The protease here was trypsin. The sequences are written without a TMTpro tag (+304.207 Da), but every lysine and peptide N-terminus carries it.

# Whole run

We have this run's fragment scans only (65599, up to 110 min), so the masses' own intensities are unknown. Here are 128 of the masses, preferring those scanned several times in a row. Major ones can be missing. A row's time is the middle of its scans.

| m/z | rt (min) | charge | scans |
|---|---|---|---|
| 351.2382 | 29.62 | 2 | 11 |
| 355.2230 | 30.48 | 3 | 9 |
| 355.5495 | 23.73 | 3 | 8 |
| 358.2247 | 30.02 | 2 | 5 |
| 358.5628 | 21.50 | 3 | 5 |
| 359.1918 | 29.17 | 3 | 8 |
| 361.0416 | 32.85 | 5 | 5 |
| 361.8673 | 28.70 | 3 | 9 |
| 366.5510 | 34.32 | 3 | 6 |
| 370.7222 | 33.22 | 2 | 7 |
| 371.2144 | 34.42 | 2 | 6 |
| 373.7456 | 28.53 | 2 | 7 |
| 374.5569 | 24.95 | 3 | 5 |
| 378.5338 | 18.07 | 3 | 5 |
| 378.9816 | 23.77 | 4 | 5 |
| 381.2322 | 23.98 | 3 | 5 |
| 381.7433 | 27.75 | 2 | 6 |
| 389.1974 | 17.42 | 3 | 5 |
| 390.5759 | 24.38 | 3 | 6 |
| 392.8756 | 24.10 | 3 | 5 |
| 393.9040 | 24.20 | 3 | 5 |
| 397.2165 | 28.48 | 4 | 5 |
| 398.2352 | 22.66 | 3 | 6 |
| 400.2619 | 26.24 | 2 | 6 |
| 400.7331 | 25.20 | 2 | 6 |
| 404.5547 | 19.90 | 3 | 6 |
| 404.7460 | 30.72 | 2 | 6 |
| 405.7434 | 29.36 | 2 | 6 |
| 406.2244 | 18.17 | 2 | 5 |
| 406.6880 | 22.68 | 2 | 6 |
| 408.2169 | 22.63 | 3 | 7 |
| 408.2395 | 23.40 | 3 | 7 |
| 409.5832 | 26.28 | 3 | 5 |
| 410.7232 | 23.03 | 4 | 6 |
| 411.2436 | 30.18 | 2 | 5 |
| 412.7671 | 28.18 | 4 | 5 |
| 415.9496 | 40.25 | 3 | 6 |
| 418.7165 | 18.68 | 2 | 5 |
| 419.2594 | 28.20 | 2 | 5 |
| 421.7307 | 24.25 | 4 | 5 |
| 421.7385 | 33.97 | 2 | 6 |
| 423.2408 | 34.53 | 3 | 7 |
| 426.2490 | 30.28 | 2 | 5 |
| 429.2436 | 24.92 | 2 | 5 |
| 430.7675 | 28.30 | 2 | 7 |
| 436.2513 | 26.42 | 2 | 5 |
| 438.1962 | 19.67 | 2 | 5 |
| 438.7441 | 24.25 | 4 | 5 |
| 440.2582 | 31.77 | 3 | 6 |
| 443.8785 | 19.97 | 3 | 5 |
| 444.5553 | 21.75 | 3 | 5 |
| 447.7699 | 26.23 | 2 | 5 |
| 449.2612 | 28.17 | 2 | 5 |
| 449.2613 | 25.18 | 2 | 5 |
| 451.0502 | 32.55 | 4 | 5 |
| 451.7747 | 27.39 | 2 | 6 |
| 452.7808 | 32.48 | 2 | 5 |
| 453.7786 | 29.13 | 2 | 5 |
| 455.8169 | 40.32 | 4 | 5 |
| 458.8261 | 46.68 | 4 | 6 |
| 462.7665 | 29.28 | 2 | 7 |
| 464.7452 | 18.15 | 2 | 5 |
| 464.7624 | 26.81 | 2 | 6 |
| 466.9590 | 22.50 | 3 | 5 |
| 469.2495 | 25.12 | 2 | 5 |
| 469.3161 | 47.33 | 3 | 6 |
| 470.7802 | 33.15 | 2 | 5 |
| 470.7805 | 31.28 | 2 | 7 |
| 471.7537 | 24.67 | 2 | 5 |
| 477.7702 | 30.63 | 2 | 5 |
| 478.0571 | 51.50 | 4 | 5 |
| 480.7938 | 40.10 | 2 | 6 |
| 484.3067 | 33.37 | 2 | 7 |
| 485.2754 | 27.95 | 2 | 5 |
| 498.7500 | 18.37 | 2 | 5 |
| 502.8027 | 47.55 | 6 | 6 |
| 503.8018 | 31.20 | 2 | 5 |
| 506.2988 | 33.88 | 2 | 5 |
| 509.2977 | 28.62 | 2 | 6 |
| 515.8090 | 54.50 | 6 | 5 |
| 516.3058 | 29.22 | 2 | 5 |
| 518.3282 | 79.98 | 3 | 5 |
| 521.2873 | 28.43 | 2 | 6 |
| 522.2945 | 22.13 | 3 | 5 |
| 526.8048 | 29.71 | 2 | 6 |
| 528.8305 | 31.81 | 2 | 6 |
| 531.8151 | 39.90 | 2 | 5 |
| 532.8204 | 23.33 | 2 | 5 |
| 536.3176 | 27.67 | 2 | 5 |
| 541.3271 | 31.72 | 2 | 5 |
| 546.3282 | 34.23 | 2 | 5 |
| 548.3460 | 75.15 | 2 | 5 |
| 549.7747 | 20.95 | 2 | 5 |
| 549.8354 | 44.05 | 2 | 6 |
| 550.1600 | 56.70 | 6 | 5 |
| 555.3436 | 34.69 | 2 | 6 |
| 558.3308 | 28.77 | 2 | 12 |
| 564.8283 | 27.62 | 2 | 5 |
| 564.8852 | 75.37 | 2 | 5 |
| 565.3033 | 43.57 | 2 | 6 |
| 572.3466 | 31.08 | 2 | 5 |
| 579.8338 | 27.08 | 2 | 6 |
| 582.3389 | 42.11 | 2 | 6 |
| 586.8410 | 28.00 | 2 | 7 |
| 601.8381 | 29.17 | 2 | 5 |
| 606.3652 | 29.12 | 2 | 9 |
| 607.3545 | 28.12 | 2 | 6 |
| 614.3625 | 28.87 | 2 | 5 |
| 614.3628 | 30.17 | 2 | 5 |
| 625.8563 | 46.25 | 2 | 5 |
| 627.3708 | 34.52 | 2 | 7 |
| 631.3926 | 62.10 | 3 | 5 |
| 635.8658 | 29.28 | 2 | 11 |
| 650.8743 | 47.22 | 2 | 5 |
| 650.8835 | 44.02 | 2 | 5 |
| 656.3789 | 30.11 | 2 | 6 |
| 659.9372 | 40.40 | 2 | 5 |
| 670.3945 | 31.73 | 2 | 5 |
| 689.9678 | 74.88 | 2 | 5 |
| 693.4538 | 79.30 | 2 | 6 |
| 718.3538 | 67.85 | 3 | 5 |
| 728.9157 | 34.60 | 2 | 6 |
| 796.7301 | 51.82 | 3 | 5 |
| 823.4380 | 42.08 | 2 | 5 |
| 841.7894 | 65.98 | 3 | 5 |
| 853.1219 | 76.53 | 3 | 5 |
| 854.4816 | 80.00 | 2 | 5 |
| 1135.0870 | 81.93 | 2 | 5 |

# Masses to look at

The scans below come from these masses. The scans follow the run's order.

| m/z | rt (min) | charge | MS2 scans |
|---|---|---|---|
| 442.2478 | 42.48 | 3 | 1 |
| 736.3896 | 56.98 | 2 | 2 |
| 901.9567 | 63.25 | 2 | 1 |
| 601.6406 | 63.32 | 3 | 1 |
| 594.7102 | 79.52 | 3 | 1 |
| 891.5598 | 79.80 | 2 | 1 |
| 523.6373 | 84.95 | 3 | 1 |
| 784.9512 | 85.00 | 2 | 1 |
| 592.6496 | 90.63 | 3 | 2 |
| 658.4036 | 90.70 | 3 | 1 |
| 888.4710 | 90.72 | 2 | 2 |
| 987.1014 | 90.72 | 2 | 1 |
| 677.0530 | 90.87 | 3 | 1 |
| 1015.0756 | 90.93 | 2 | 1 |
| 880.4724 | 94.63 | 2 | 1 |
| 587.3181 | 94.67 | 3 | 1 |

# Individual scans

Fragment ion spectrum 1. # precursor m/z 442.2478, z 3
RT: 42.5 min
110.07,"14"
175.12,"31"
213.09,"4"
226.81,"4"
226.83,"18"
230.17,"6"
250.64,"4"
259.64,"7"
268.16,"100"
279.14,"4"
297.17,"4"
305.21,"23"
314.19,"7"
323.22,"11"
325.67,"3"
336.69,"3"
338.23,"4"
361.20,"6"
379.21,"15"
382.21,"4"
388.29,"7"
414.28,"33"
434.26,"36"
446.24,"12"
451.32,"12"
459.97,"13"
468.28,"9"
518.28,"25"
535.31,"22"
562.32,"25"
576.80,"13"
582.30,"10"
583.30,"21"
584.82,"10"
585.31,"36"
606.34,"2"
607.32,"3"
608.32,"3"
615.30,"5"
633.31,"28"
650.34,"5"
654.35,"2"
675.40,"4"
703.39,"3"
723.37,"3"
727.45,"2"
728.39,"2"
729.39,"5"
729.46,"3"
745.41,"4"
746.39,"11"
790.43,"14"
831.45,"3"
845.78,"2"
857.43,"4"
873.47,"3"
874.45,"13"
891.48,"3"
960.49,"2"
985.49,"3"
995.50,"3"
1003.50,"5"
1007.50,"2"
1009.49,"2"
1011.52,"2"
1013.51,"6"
Peak identities:
- y1 +R, 175.12
- y4 +GFR, 535.31
- y4++, 268.16
- y5 +D, 650.34
- y5++, 325.67
- y6++ +L, 382.21
- y7 +Q, 891.48
- y7++, 446.24
- b1 +E, 434.26
- b2 +Q, 562.32
- b3 +L, 675.40
- b4 +D, 790.43
- y2-NH3, 314.19
- y4-NH3, 518.28
- y4-NH3++, 259.64
- y5-NH3, 633.31
- y6-H2O, 745.41
- y6-NH3, 746.39
- y7-H2O, 873.47
- y7-NH3, 874.45
- internal GFR, 361.20
- cleaved tag, 305.21
Top hit: EQLDGFRR
How sure: almost certain

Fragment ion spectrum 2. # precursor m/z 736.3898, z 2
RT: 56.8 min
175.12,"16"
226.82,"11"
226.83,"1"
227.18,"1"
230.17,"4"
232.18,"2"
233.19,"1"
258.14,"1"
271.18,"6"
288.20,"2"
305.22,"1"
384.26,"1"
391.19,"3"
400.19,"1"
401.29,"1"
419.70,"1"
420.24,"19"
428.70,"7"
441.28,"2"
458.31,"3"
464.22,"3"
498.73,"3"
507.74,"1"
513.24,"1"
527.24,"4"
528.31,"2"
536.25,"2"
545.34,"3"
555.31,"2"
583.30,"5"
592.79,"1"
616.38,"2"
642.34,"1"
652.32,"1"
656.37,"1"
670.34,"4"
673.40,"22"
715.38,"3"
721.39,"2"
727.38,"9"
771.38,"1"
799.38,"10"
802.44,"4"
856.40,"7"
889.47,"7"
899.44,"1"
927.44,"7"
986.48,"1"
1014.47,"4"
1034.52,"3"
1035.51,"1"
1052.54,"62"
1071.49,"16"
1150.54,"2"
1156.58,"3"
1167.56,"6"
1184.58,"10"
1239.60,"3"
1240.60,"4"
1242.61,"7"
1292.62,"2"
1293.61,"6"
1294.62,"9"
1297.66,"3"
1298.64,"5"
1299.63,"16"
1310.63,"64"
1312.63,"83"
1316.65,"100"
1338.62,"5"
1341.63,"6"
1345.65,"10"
Peak identities:
- y1 +R, 175.12
- y2 +L, 288.20
- y3 +L, 401.29
- y4 +G, 458.31
- y5 +S, 545.34
- y6 +A, 616.38
- y7 +G, 673.40
- y8 +E, 802.44
- y9 +S, 889.47
- y10 +Y, 1052.54
- b1 +D, 420.24
- b2 +Y, 583.30
- b3 +S, 670.34
- b4 +E, 799.38
- b5 +G, 856.40
- b6 +A, 927.44
- b7 +S, 1014.47
- b8 +G, 1071.49
- b9 +L, 1184.58
- b10 +L, 1297.66
- y2-NH3, 271.18
- y3-NH3, 384.26
- y4-NH3, 441.28
- y5-NH3, 528.31
- y7-NH3, 656.37
- y10-H2O, 1034.52
- y10-NH3, 1035.51
- b3-H2O, 652.32
- a2, 555.31
- a3, 642.34
- a4, 771.38
- a6, 899.44
- a7, 986.48
- a9, 1156.58
- parent-H2O++, 727.38
- internal SGL, 258.14
- cleaved tag, 305.22
Top hit: DYSEGASGLLR
How sure: almost certain

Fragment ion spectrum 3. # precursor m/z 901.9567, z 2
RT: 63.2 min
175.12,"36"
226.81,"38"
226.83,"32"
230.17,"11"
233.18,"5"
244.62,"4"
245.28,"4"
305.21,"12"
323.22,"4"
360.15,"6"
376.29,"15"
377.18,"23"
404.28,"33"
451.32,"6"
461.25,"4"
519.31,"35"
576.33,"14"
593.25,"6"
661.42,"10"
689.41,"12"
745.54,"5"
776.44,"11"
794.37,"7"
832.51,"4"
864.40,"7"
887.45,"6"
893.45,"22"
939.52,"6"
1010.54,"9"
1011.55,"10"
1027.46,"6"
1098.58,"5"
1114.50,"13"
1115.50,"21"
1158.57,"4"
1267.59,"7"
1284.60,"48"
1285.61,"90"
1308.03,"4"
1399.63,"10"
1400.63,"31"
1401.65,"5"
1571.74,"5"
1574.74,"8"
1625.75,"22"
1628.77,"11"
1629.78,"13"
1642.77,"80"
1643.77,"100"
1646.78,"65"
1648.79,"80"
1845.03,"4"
Peak identities:
- y1 +R, 175.12
- y3 +SD, 377.18
- y5 +SE, 593.25
- y8 +ASL, 864.40
- y9 +Y, 1027.46
- y10 +S, 1114.50
- y12 +GI, 1284.60
- y13 +D, 1399.63
- b1 +V, 404.28
- b2 +D, 519.31
- b3 +G, 576.33
- b4 +I, 689.41
- b5 +S, 776.44
- b7 +YA, 1010.54
- y3-NH3, 360.15
- a1, 376.29
- a4, 661.42
- parent-NH3++, 893.45
- cleaved tag, 305.21
- b7 isotope, 1011.55
Top hit: VDGISYASLSESDR
How sure: almost certain

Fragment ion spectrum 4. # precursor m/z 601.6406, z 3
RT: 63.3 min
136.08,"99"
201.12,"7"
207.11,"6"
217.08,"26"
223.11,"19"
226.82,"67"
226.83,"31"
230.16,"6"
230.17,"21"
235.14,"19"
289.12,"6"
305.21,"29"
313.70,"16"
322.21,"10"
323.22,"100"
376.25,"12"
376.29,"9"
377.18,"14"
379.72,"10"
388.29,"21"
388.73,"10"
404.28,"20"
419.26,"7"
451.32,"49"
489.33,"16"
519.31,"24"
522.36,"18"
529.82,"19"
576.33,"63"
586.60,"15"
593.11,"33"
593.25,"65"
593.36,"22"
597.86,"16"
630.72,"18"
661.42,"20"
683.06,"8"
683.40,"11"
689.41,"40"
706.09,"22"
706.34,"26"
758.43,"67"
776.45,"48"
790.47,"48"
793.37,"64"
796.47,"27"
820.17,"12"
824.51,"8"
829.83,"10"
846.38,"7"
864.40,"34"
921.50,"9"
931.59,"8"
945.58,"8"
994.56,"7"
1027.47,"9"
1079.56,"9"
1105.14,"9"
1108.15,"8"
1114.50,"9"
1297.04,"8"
The same neutral mass as scan 3, at another charge and at about the same time. Shared peaks include scan 3's b3, b4, b5, y3, y5, y8, y9 and y10.
Peak identities:
- y3 +SDR, 377.18
- y5 +SE, 593.25
- y6 +L, 706.34
- y7 +S, 793.37
- y8 +A, 864.40
- y9 +Y, 1027.47
- y10 +S, 1114.50
- b1 +V, 404.28
- b2 +D, 519.31
- b3 +G, 576.33
- b4 +I, 689.41
- b5 +S, 776.45
- b5-H2O, 758.43
- b6-H2O, 921.50
- b8-H2O, 1079.56
- a1, 376.29
- a4, 661.42
- internal IS, 201.12
- internal SE, 217.08
- immonium Y, 136.08
- cleaved tag, 305.21
Top hit: VDGISYASLSESDR
How sure: almost certain

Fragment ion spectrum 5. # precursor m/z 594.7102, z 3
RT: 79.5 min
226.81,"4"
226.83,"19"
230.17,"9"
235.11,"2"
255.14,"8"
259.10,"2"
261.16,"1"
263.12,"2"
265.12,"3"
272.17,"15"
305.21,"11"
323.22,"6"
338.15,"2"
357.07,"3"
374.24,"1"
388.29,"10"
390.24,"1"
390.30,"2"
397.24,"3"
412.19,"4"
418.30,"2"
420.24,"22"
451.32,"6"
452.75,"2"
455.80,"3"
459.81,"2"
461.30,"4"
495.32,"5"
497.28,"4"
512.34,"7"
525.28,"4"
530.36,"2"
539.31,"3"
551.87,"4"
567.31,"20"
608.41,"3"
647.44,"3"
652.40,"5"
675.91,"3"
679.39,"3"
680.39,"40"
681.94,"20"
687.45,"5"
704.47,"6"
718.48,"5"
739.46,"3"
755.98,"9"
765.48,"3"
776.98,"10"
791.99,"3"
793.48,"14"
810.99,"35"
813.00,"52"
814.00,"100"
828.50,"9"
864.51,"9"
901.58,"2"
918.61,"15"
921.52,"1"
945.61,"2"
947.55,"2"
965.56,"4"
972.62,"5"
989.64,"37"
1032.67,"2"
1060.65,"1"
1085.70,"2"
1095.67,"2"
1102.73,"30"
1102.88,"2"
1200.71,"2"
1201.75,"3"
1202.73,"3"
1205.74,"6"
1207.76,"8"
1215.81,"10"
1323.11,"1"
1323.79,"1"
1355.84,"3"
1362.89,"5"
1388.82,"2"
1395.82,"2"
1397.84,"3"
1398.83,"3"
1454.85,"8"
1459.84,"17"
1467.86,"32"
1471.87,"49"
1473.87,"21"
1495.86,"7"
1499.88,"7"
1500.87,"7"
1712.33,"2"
Peak identities:
- y2 +PR, 272.17
- y3 +K, 704.47
- y5 +TL, 918.61
- y5++, 459.81
- y6 +A, 989.64
- y6++, 495.32
- y7 +I, 1102.73
- y7++, 551.87
- y8 +L, 1215.81
- y8++, 608.41
- y9 +F, 1362.89
- y9++, 681.94
- b1 +D, 420.24
- b2 +F, 567.31
- b3 +L, 680.39
- b4 +I, 793.48
- b5 +A, 864.51
- b6 +T, 965.56
- b8++ +LK, 755.98
- y2-NH3, 255.14
- y3-NH3, 687.45
- y5-NH3, 901.58
- y6-NH3, 972.62
- y7-NH3, 1085.70
- b6-H2O, 947.55
- a2, 539.31
- a3, 652.40
- a4, 765.48
- internal FLI, 374.24
- internal TLK, 647.44
- internal ATLK, 718.48
- cleaved tag, 305.21
Top hit: DFLIATLKPR
How sure: almost certain

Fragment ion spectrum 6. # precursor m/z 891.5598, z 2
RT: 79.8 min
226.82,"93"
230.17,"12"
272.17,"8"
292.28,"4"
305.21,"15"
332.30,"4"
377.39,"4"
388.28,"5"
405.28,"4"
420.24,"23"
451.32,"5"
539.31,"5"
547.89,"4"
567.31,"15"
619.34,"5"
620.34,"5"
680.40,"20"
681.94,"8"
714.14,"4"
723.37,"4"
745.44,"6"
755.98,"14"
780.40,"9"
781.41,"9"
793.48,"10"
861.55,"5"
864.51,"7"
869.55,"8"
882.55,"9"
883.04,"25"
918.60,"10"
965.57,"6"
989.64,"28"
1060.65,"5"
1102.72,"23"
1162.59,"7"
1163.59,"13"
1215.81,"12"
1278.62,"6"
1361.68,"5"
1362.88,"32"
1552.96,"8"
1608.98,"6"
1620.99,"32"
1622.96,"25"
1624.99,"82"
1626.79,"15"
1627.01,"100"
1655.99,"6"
Same neutral mass as scan 5, in a different charge state and at about the same time. The peaks in common include that scan's b8++, y2, y5, y6, y7, y8, y9 and y9++.
Peak identities:
- y2 +PR, 272.17
- y5 +TLK, 918.60
- y6 +A, 989.64
- y7 +I, 1102.72
- y8 +L, 1215.81
- y9 +F, 1362.88
- y9++, 681.94
- b1 +D, 420.24
- b2 +F, 567.31
- b3 +L, 680.40
- b4 +I, 793.48
- b5 +A, 864.51
- b8++ +TLK, 755.98
- a2, 539.31
- parent-H2O++, 882.55
- parent-NH3++, 883.04
- cleaved tag, 305.21
Top hit: DFLIATLKPR
How sure: almost certain

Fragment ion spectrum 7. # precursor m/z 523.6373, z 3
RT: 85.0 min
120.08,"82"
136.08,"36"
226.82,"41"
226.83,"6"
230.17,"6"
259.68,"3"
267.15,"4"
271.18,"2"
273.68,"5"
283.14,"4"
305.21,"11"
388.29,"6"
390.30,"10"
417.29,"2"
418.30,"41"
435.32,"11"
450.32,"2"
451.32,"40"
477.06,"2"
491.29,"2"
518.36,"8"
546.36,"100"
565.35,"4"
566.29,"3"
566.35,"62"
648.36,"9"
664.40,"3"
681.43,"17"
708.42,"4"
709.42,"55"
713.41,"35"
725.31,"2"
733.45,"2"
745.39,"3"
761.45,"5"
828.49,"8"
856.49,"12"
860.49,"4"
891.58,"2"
Peak identities:
- y1 +K, 451.32
- y2 +D, 566.35
- y3 +F, 713.41
- y4 +F, 860.49
- b1 +L, 418.30
- b2 +Q, 546.36
- b3 +Y, 709.42
- b4 +F, 856.49
- a1, 390.30
- a2, 518.36
- a3, 681.43
- a4, 828.49
- immonium F, 120.08
- immonium Y, 136.08
- cleaved tag, 305.21
Top hit: LQYFFDK
How sure: almost certain

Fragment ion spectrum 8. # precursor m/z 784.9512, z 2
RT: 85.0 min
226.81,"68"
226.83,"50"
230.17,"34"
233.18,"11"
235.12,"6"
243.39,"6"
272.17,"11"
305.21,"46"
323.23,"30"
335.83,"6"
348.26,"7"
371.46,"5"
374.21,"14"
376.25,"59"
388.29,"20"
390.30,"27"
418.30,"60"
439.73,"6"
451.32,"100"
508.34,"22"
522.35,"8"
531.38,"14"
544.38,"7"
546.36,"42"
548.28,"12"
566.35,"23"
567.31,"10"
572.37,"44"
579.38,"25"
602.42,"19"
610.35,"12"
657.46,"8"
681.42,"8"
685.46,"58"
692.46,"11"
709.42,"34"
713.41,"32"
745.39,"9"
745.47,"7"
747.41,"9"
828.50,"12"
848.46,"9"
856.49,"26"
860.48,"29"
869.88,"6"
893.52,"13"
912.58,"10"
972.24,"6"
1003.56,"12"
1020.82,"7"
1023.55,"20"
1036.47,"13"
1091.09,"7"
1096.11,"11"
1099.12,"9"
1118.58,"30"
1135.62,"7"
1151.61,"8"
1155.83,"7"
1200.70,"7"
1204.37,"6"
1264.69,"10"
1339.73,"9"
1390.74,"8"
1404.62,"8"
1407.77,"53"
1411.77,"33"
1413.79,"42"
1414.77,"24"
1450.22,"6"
The same neutral mass as scan 7, at another charge and at about the same time. The peaks in common include that scan's b1, b2, b3, b4, y1, y2, y3 and y4.
Peak identities:
- y1 +K, 451.32
- y2 +D, 566.35
- y3 +F, 713.41
- y4 +F, 860.48
- y5 +Y, 1023.55
- y6 +Q, 1151.61
- b1 +L, 418.30
- b2 +Q, 546.36
- b3 +Y, 709.42
- b4 +F, 856.49
- b5 +F, 1003.56
- b6 +D, 1118.58
- a1, 390.30
- a3, 681.42
- a4, 828.50
- cleaved tag, 305.21
Top hit: LQYFFDK
How sure: almost certain

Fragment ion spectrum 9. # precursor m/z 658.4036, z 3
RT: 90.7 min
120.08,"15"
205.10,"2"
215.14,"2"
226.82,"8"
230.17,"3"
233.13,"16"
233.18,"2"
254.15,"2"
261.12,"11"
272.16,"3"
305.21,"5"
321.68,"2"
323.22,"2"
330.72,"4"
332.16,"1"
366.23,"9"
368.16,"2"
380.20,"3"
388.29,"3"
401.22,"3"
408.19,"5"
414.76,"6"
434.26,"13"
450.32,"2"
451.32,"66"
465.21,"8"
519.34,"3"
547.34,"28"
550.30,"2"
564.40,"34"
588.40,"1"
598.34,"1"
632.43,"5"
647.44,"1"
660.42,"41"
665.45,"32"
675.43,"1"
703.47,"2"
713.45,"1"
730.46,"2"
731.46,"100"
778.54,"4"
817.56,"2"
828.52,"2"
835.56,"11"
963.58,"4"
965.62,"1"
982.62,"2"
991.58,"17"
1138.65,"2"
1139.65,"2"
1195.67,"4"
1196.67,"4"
Peak identities:
- y1 +K, 451.32
- y2 +L, 564.40
- y3 +T, 665.45
- y4 +L, 778.54
- y5 +G, 835.56
- y6 +F, 982.62
- b1 +E, 434.26
- b2 +L, 547.34
- b3 +I, 660.42
- b4 +A, 731.46
- b5 +P, 828.52
- b6 +Y, 991.58
- b7 +F, 1138.65
- b8 +G, 1195.67
- y3-H2O, 647.44
- b4-H2O, 713.45
- a2, 519.34
- a3, 632.43
- a4, 703.47
- a6, 963.58
- internal FG, 205.10
- internal LT, 215.14
- internal PY-CO, 233.13
- internal GLT-H2O, 254.15
- internal PY, 261.12
- internal GLT, 272.16
- internal APY, 332.16
- internal YFG, 368.16
- internal PYF, 408.19
- internal PYFG, 465.21
- immonium F, 120.08
- cleaved tag, 305.21
- b7 isotope, 1139.65
- b8 isotope, 1196.67
Top hit: ELIAPYFGLTLK
How sure: almost certain

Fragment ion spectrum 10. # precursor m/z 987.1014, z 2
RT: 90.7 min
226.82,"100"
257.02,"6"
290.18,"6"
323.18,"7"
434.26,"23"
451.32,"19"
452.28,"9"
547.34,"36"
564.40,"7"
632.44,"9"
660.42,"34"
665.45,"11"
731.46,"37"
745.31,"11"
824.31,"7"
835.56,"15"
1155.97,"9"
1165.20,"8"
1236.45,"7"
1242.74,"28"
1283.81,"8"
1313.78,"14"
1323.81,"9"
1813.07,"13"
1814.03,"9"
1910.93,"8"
The same neutral mass as scan 9, in a different charge state and at about the same time. Recurring here: scan 9's b1, b2, b3, b4, y1, y2, y3 and y5.
Peak identities:
- y1 +K, 451.32
- y2 +L, 564.40
- y3 +T, 665.45
- y5 +GL, 835.56
- y8 +PYF, 1242.74
- y9 +A, 1313.78
- b1 +E, 434.26
- b2 +L, 547.34
- b3 +I, 660.42
- b4 +A, 731.46
Top hit: ELIAPYFGLTLK
How sure: almost certain

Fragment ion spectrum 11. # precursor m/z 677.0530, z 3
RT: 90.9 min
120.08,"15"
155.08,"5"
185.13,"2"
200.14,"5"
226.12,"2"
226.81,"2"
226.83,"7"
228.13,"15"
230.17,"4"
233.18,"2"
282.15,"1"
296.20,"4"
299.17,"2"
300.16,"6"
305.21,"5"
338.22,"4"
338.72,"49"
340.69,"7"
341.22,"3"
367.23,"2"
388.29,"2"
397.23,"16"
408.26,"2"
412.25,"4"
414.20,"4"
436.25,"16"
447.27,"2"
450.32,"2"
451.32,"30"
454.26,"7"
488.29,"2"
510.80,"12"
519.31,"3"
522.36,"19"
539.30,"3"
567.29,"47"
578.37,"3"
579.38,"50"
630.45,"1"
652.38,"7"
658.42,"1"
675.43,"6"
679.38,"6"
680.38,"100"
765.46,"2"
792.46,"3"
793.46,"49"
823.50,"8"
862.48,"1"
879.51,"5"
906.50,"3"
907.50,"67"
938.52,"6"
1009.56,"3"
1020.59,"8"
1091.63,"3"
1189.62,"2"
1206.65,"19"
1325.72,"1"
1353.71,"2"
Peak identities:
- y1 +K, 451.32
- y2 +A, 522.36
- y3 +G, 579.38
- y4++ +P, 338.72
- y5 +F, 823.50
- y5++, 412.25
- y6 +D, 938.52
- y7 +A, 1009.56
- y11+++, 488.29
- b1 +M, 436.25
- b2 +M, 567.29
- b3 +I, 680.38
- b4 +L, 793.46
- b5 +N, 907.50
- b6 +L, 1020.59
- b7 +A, 1091.63
- b8 +D, 1206.65
- b9 +F, 1353.71
- y4-H2O, 658.42
- b8-NH3, 1189.62
- a1, 408.26
- a2, 539.30
- a3, 652.38
- a4, 765.46
- a5, 879.51
- a9, 1325.72
- internal PG, 155.08
- internal LA, 185.13
- internal LN-CO, 200.14
- internal PGA, 226.12
- internal LN, 228.13
- internal NLA, 299.17
- internal LAD, 300.16
- internal ILN, 341.22
- internal NLAD, 414.20
- immonium F, 120.08
- cleaved tag, 305.21
Top hit: MMILNLADFPGAK
How sure: almost certain

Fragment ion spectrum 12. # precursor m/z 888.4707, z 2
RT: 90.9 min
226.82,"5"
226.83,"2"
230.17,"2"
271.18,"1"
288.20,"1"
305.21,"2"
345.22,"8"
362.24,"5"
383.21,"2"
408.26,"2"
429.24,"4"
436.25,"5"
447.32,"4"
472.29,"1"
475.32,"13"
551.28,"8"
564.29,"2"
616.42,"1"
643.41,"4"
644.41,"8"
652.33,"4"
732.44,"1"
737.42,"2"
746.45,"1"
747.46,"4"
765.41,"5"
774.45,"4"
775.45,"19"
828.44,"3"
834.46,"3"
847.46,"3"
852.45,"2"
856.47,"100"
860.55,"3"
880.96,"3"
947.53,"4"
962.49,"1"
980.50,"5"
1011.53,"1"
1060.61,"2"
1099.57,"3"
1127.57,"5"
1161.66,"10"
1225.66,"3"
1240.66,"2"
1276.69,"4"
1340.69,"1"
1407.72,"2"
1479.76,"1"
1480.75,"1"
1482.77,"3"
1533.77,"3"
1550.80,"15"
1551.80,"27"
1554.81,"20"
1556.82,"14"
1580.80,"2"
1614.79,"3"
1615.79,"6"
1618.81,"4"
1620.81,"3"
Peak identities:
- y2 +IR, 288.20
- y8, 1011.53
- y10 +TI, 1225.66
- y11 +D, 1340.69
- b1 +M, 436.25
- b2 +D, 551.28
- b3 +T, 652.33
- b4 +I, 765.41
- b5 +S, 852.45
- b6 +Q, 980.50
- b7 +F, 1127.57
- b8 +L, 1240.66
- y2-NH3, 271.18
- y4-CH4SO, 472.29
- y6-CH4SO, 732.44
- y8-CH4SO, 947.53
- y9-CH4SO, 1060.61
- y10-CH4SO, 1161.66
- y11-CH4SO, 1276.69
- b6-H2O, 962.49
- a1, 408.26
- a4, 737.42
- a7, 1099.57
- parent-CH4SO++, 856.47
- cleaved tag, 305.21
Top hit: MDTISQFLTM[+15.9949]IR
How sure: highly likely

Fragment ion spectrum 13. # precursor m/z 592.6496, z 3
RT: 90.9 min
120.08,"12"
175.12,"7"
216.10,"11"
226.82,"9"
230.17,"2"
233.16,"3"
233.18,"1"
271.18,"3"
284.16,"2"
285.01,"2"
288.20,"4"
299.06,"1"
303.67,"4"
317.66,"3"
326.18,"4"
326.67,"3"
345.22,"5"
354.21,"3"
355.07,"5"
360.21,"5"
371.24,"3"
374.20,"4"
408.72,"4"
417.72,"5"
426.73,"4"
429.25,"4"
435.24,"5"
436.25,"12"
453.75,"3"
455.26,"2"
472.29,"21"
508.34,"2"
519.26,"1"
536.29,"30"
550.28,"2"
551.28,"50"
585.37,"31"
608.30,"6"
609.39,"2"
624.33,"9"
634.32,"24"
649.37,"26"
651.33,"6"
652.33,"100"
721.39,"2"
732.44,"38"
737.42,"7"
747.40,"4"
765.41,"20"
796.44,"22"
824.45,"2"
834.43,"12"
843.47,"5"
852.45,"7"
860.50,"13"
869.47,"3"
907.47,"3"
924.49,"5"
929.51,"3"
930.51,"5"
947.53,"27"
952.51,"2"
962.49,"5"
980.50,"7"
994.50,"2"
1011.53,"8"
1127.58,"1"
The same neutral mass as scan 12, at another charge and at about the same time. Shared peaks include that scan's b2, b3, b4, b5, b6, b7, y2 and y8.
Peak identities:
- y1 +R, 175.12
- y2 +I, 288.20
- y3 +M[+15.9949], 435.24
- y4 +T, 536.29
- y5 +L, 649.37
- y6 +F, 796.44
- y7 +Q, 924.49
- y8 +S, 1011.53
- b1 +M, 436.25
- b2 +D, 551.28
- b3 +T, 652.33
- b4 +I, 765.41
- b5 +S, 852.45
- b6 +Q, 980.50
- b7 +F, 1127.58
- y2-NH3, 271.18
- y3-CH4SO, 371.24
- y4-CH4SO, 472.29
- y4-NH3, 519.26
- y5-CH4SO, 585.37
- y6-CH4SO, 732.44
- y7-CH4SO, 860.50
- y7-NH3, 907.47
- y7-H2O++, 453.75
- y8-CH4SO, 947.53
- y8-NH3, 994.50
- b3-H2O, 634.32
- b4-H2O, 747.40
- b5-H2O, 834.43
- b6-H2O, 962.49
- a3, 624.33
- a4, 737.42
- a5, 824.45
- a6, 952.51
- internal SQ, 216.10
- immonium F, 120.08
Top hit: MDTISQFLTM[+15.9949]IR
How sure: almost certain

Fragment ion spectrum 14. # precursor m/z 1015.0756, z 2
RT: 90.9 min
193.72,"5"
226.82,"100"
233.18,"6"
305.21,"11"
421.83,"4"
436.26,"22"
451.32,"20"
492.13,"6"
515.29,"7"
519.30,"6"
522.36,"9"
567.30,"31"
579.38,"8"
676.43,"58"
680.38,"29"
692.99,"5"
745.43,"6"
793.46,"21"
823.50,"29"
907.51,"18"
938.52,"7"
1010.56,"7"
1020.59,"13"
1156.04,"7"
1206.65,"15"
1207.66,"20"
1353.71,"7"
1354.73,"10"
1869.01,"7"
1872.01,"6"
The same neutral mass as scan 11, at another charge and at about the same time. Shared peaks include that scan's b6, b8, b9, y1, y2, y3, y5 and y6.
Peak identities:
- y1 +K, 451.32
- y2 +A, 522.36
- y3 +G, 579.38
- y4 +P, 676.43
- y5 +F, 823.50
- y6 +D, 938.52
- b1 +M, 436.26
- b2 +M, 567.30
- b3 +I, 680.38
- b4 +L, 793.46
- b5 +N, 907.51
- b6 +L, 1020.59
- b8 +AD, 1206.65
- b9 +F, 1353.71
- cleaved tag, 305.21
- b8 isotope, 1207.66
- b9 isotope, 1354.73
Top hit: MMILNLADFPGAK
How sure: almost certain

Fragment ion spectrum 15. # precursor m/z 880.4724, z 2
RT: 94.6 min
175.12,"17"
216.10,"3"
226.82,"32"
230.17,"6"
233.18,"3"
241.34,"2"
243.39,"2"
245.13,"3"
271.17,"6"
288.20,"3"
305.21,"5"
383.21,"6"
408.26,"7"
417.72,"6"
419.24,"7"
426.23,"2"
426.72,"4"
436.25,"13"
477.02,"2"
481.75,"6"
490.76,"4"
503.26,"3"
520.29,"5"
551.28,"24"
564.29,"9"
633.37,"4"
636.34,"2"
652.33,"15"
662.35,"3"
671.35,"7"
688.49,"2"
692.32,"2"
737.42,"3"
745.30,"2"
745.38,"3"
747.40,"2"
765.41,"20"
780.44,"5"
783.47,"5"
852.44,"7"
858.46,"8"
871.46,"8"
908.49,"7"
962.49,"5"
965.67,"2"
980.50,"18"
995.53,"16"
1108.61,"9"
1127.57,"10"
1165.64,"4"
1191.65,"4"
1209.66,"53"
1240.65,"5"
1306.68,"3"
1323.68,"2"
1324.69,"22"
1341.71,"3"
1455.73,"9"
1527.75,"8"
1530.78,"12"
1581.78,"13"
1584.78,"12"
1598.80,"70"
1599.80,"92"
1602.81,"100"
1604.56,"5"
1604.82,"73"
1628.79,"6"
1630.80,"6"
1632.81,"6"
Against scan 12, this peptide measures about 16.00 Da lighter. Recurring here: that scan's b2, b3, b4, b5, b6, b7, b8 and y2. Shifted by that mass: that scan's y8 to 995.53, y10 to 1209.66, y11 to 1324.69.
Peak identities:
- y1 +R, 175.12
- y2 +I, 288.20
- y3 +M, 419.24
- y4 +T, 520.29
- y5 +L, 633.37
- y6 +F, 780.44
- y7 +Q, 908.49
- y8 +S, 995.53
- y9 +I, 1108.61
- y10 +T, 1209.66
- y11 +D, 1324.69
- b1 +M, 436.25
- b2 +D, 551.28
- b3 +T, 652.33
- b4 +I, 765.41
- b5 +S, 852.44
- b6 +Q, 980.50
- b7 +F, 1127.57
- b8 +L, 1240.65
- b9 +T, 1341.71
- y2-NH3, 271.17
- y4-NH3, 503.26
- y10-H2O, 1191.65
- y11-H2O, 1306.68
- b4-H2O, 747.40
- b6-H2O, 962.49
- b9-H2O, 1323.68
- b10-NH3, 1455.73
- a1, 408.26
- a4, 737.42
- parent-H2O++, 871.46
- cleaved tag, 305.21
Top hit: MDTISQFLTMIR
How sure: almost certain

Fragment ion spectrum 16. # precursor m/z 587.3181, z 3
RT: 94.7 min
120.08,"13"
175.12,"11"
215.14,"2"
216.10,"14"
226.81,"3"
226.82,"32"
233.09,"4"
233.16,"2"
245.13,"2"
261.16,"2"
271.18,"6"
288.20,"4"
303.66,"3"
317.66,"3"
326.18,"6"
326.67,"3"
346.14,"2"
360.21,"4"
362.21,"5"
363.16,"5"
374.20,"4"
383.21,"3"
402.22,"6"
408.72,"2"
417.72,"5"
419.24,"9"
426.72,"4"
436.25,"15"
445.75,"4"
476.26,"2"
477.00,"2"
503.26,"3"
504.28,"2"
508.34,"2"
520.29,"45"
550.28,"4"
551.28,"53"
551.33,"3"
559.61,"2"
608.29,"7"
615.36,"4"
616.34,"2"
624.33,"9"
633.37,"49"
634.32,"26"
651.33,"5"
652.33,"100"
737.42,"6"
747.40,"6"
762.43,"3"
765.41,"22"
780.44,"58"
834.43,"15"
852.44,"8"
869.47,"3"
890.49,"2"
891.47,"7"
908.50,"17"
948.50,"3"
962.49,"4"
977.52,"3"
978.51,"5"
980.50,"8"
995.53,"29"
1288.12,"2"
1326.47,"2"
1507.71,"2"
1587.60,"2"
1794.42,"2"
The same neutral mass as scan 15, at another charge and at about the same time. Shared peaks include scan 15's y1, y2, y3, y4, y5, y6, y7 and y8.
Peak identities:
- y1 +R, 175.12
- y2 +I, 288.20
- y3 +M, 419.24
- y4 +T, 520.29
- y5 +L, 633.37
- y6 +F, 780.44
- y7 +Q, 908.50
- y8 +S, 995.53
- b1 +M, 436.25
- b2 +D, 551.28
- b3 +T, 652.33
- b4 +I, 765.41
- b5 +S, 852.44
- b6 +Q, 980.50
- y2-NH3, 271.18
- y3-NH3, 402.22
- y4-NH3, 503.26
- y5-H2O, 615.36
- y5-NH3, 616.34
- y6-H2O, 762.43
- y7-H2O, 890.49
- y7-NH3, 891.47
- y7-H2O++, 445.75
- y8-H2O, 977.52
- y8-NH3, 978.51
- b3-H2O, 634.32
- b4-H2O, 747.40
- b5-H2O, 834.43
- b6-H2O, 962.49
- a3, 624.33
- a4, 737.42
- internal TI, 215.14
- internal SQ, 216.10
- internal TM, 233.09
- internal FL-CO, 233.16
- internal MI, 245.13
- internal FL, 261.16
- internal FLT, 362.21
- internal SQF, 363.16
- immonium F, 120.08
Top hit: MDTISQFLTMIR
How sure: almost certain

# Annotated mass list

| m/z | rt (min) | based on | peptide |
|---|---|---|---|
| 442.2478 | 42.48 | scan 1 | EQLDGFRR |
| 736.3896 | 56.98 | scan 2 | DYSEGASGLLR |
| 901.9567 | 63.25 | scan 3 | VDGISYASLSESDR |
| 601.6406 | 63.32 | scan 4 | VDGISYASLSESDR |
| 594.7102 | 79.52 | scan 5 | DFLIATLKPR |
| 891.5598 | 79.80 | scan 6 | DFLIATLKPR |
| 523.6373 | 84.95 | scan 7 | LQYFFDK |
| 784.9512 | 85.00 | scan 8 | LQYFFDK |
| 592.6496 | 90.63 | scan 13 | MDTISQFLTM[+15.9949]IR |
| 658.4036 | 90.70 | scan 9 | ELIAPYFGLTLK |
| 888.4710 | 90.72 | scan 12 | MDTISQFLTM[+15.9949]IR |
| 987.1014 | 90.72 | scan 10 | ELIAPYFGLTLK |
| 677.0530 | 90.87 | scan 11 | MMILNLADFPGAK |
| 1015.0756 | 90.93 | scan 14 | MMILNLADFPGAK |
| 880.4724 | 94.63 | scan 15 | MDTISQFLTMIR |
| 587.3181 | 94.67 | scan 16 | MDTISQFLTMIR |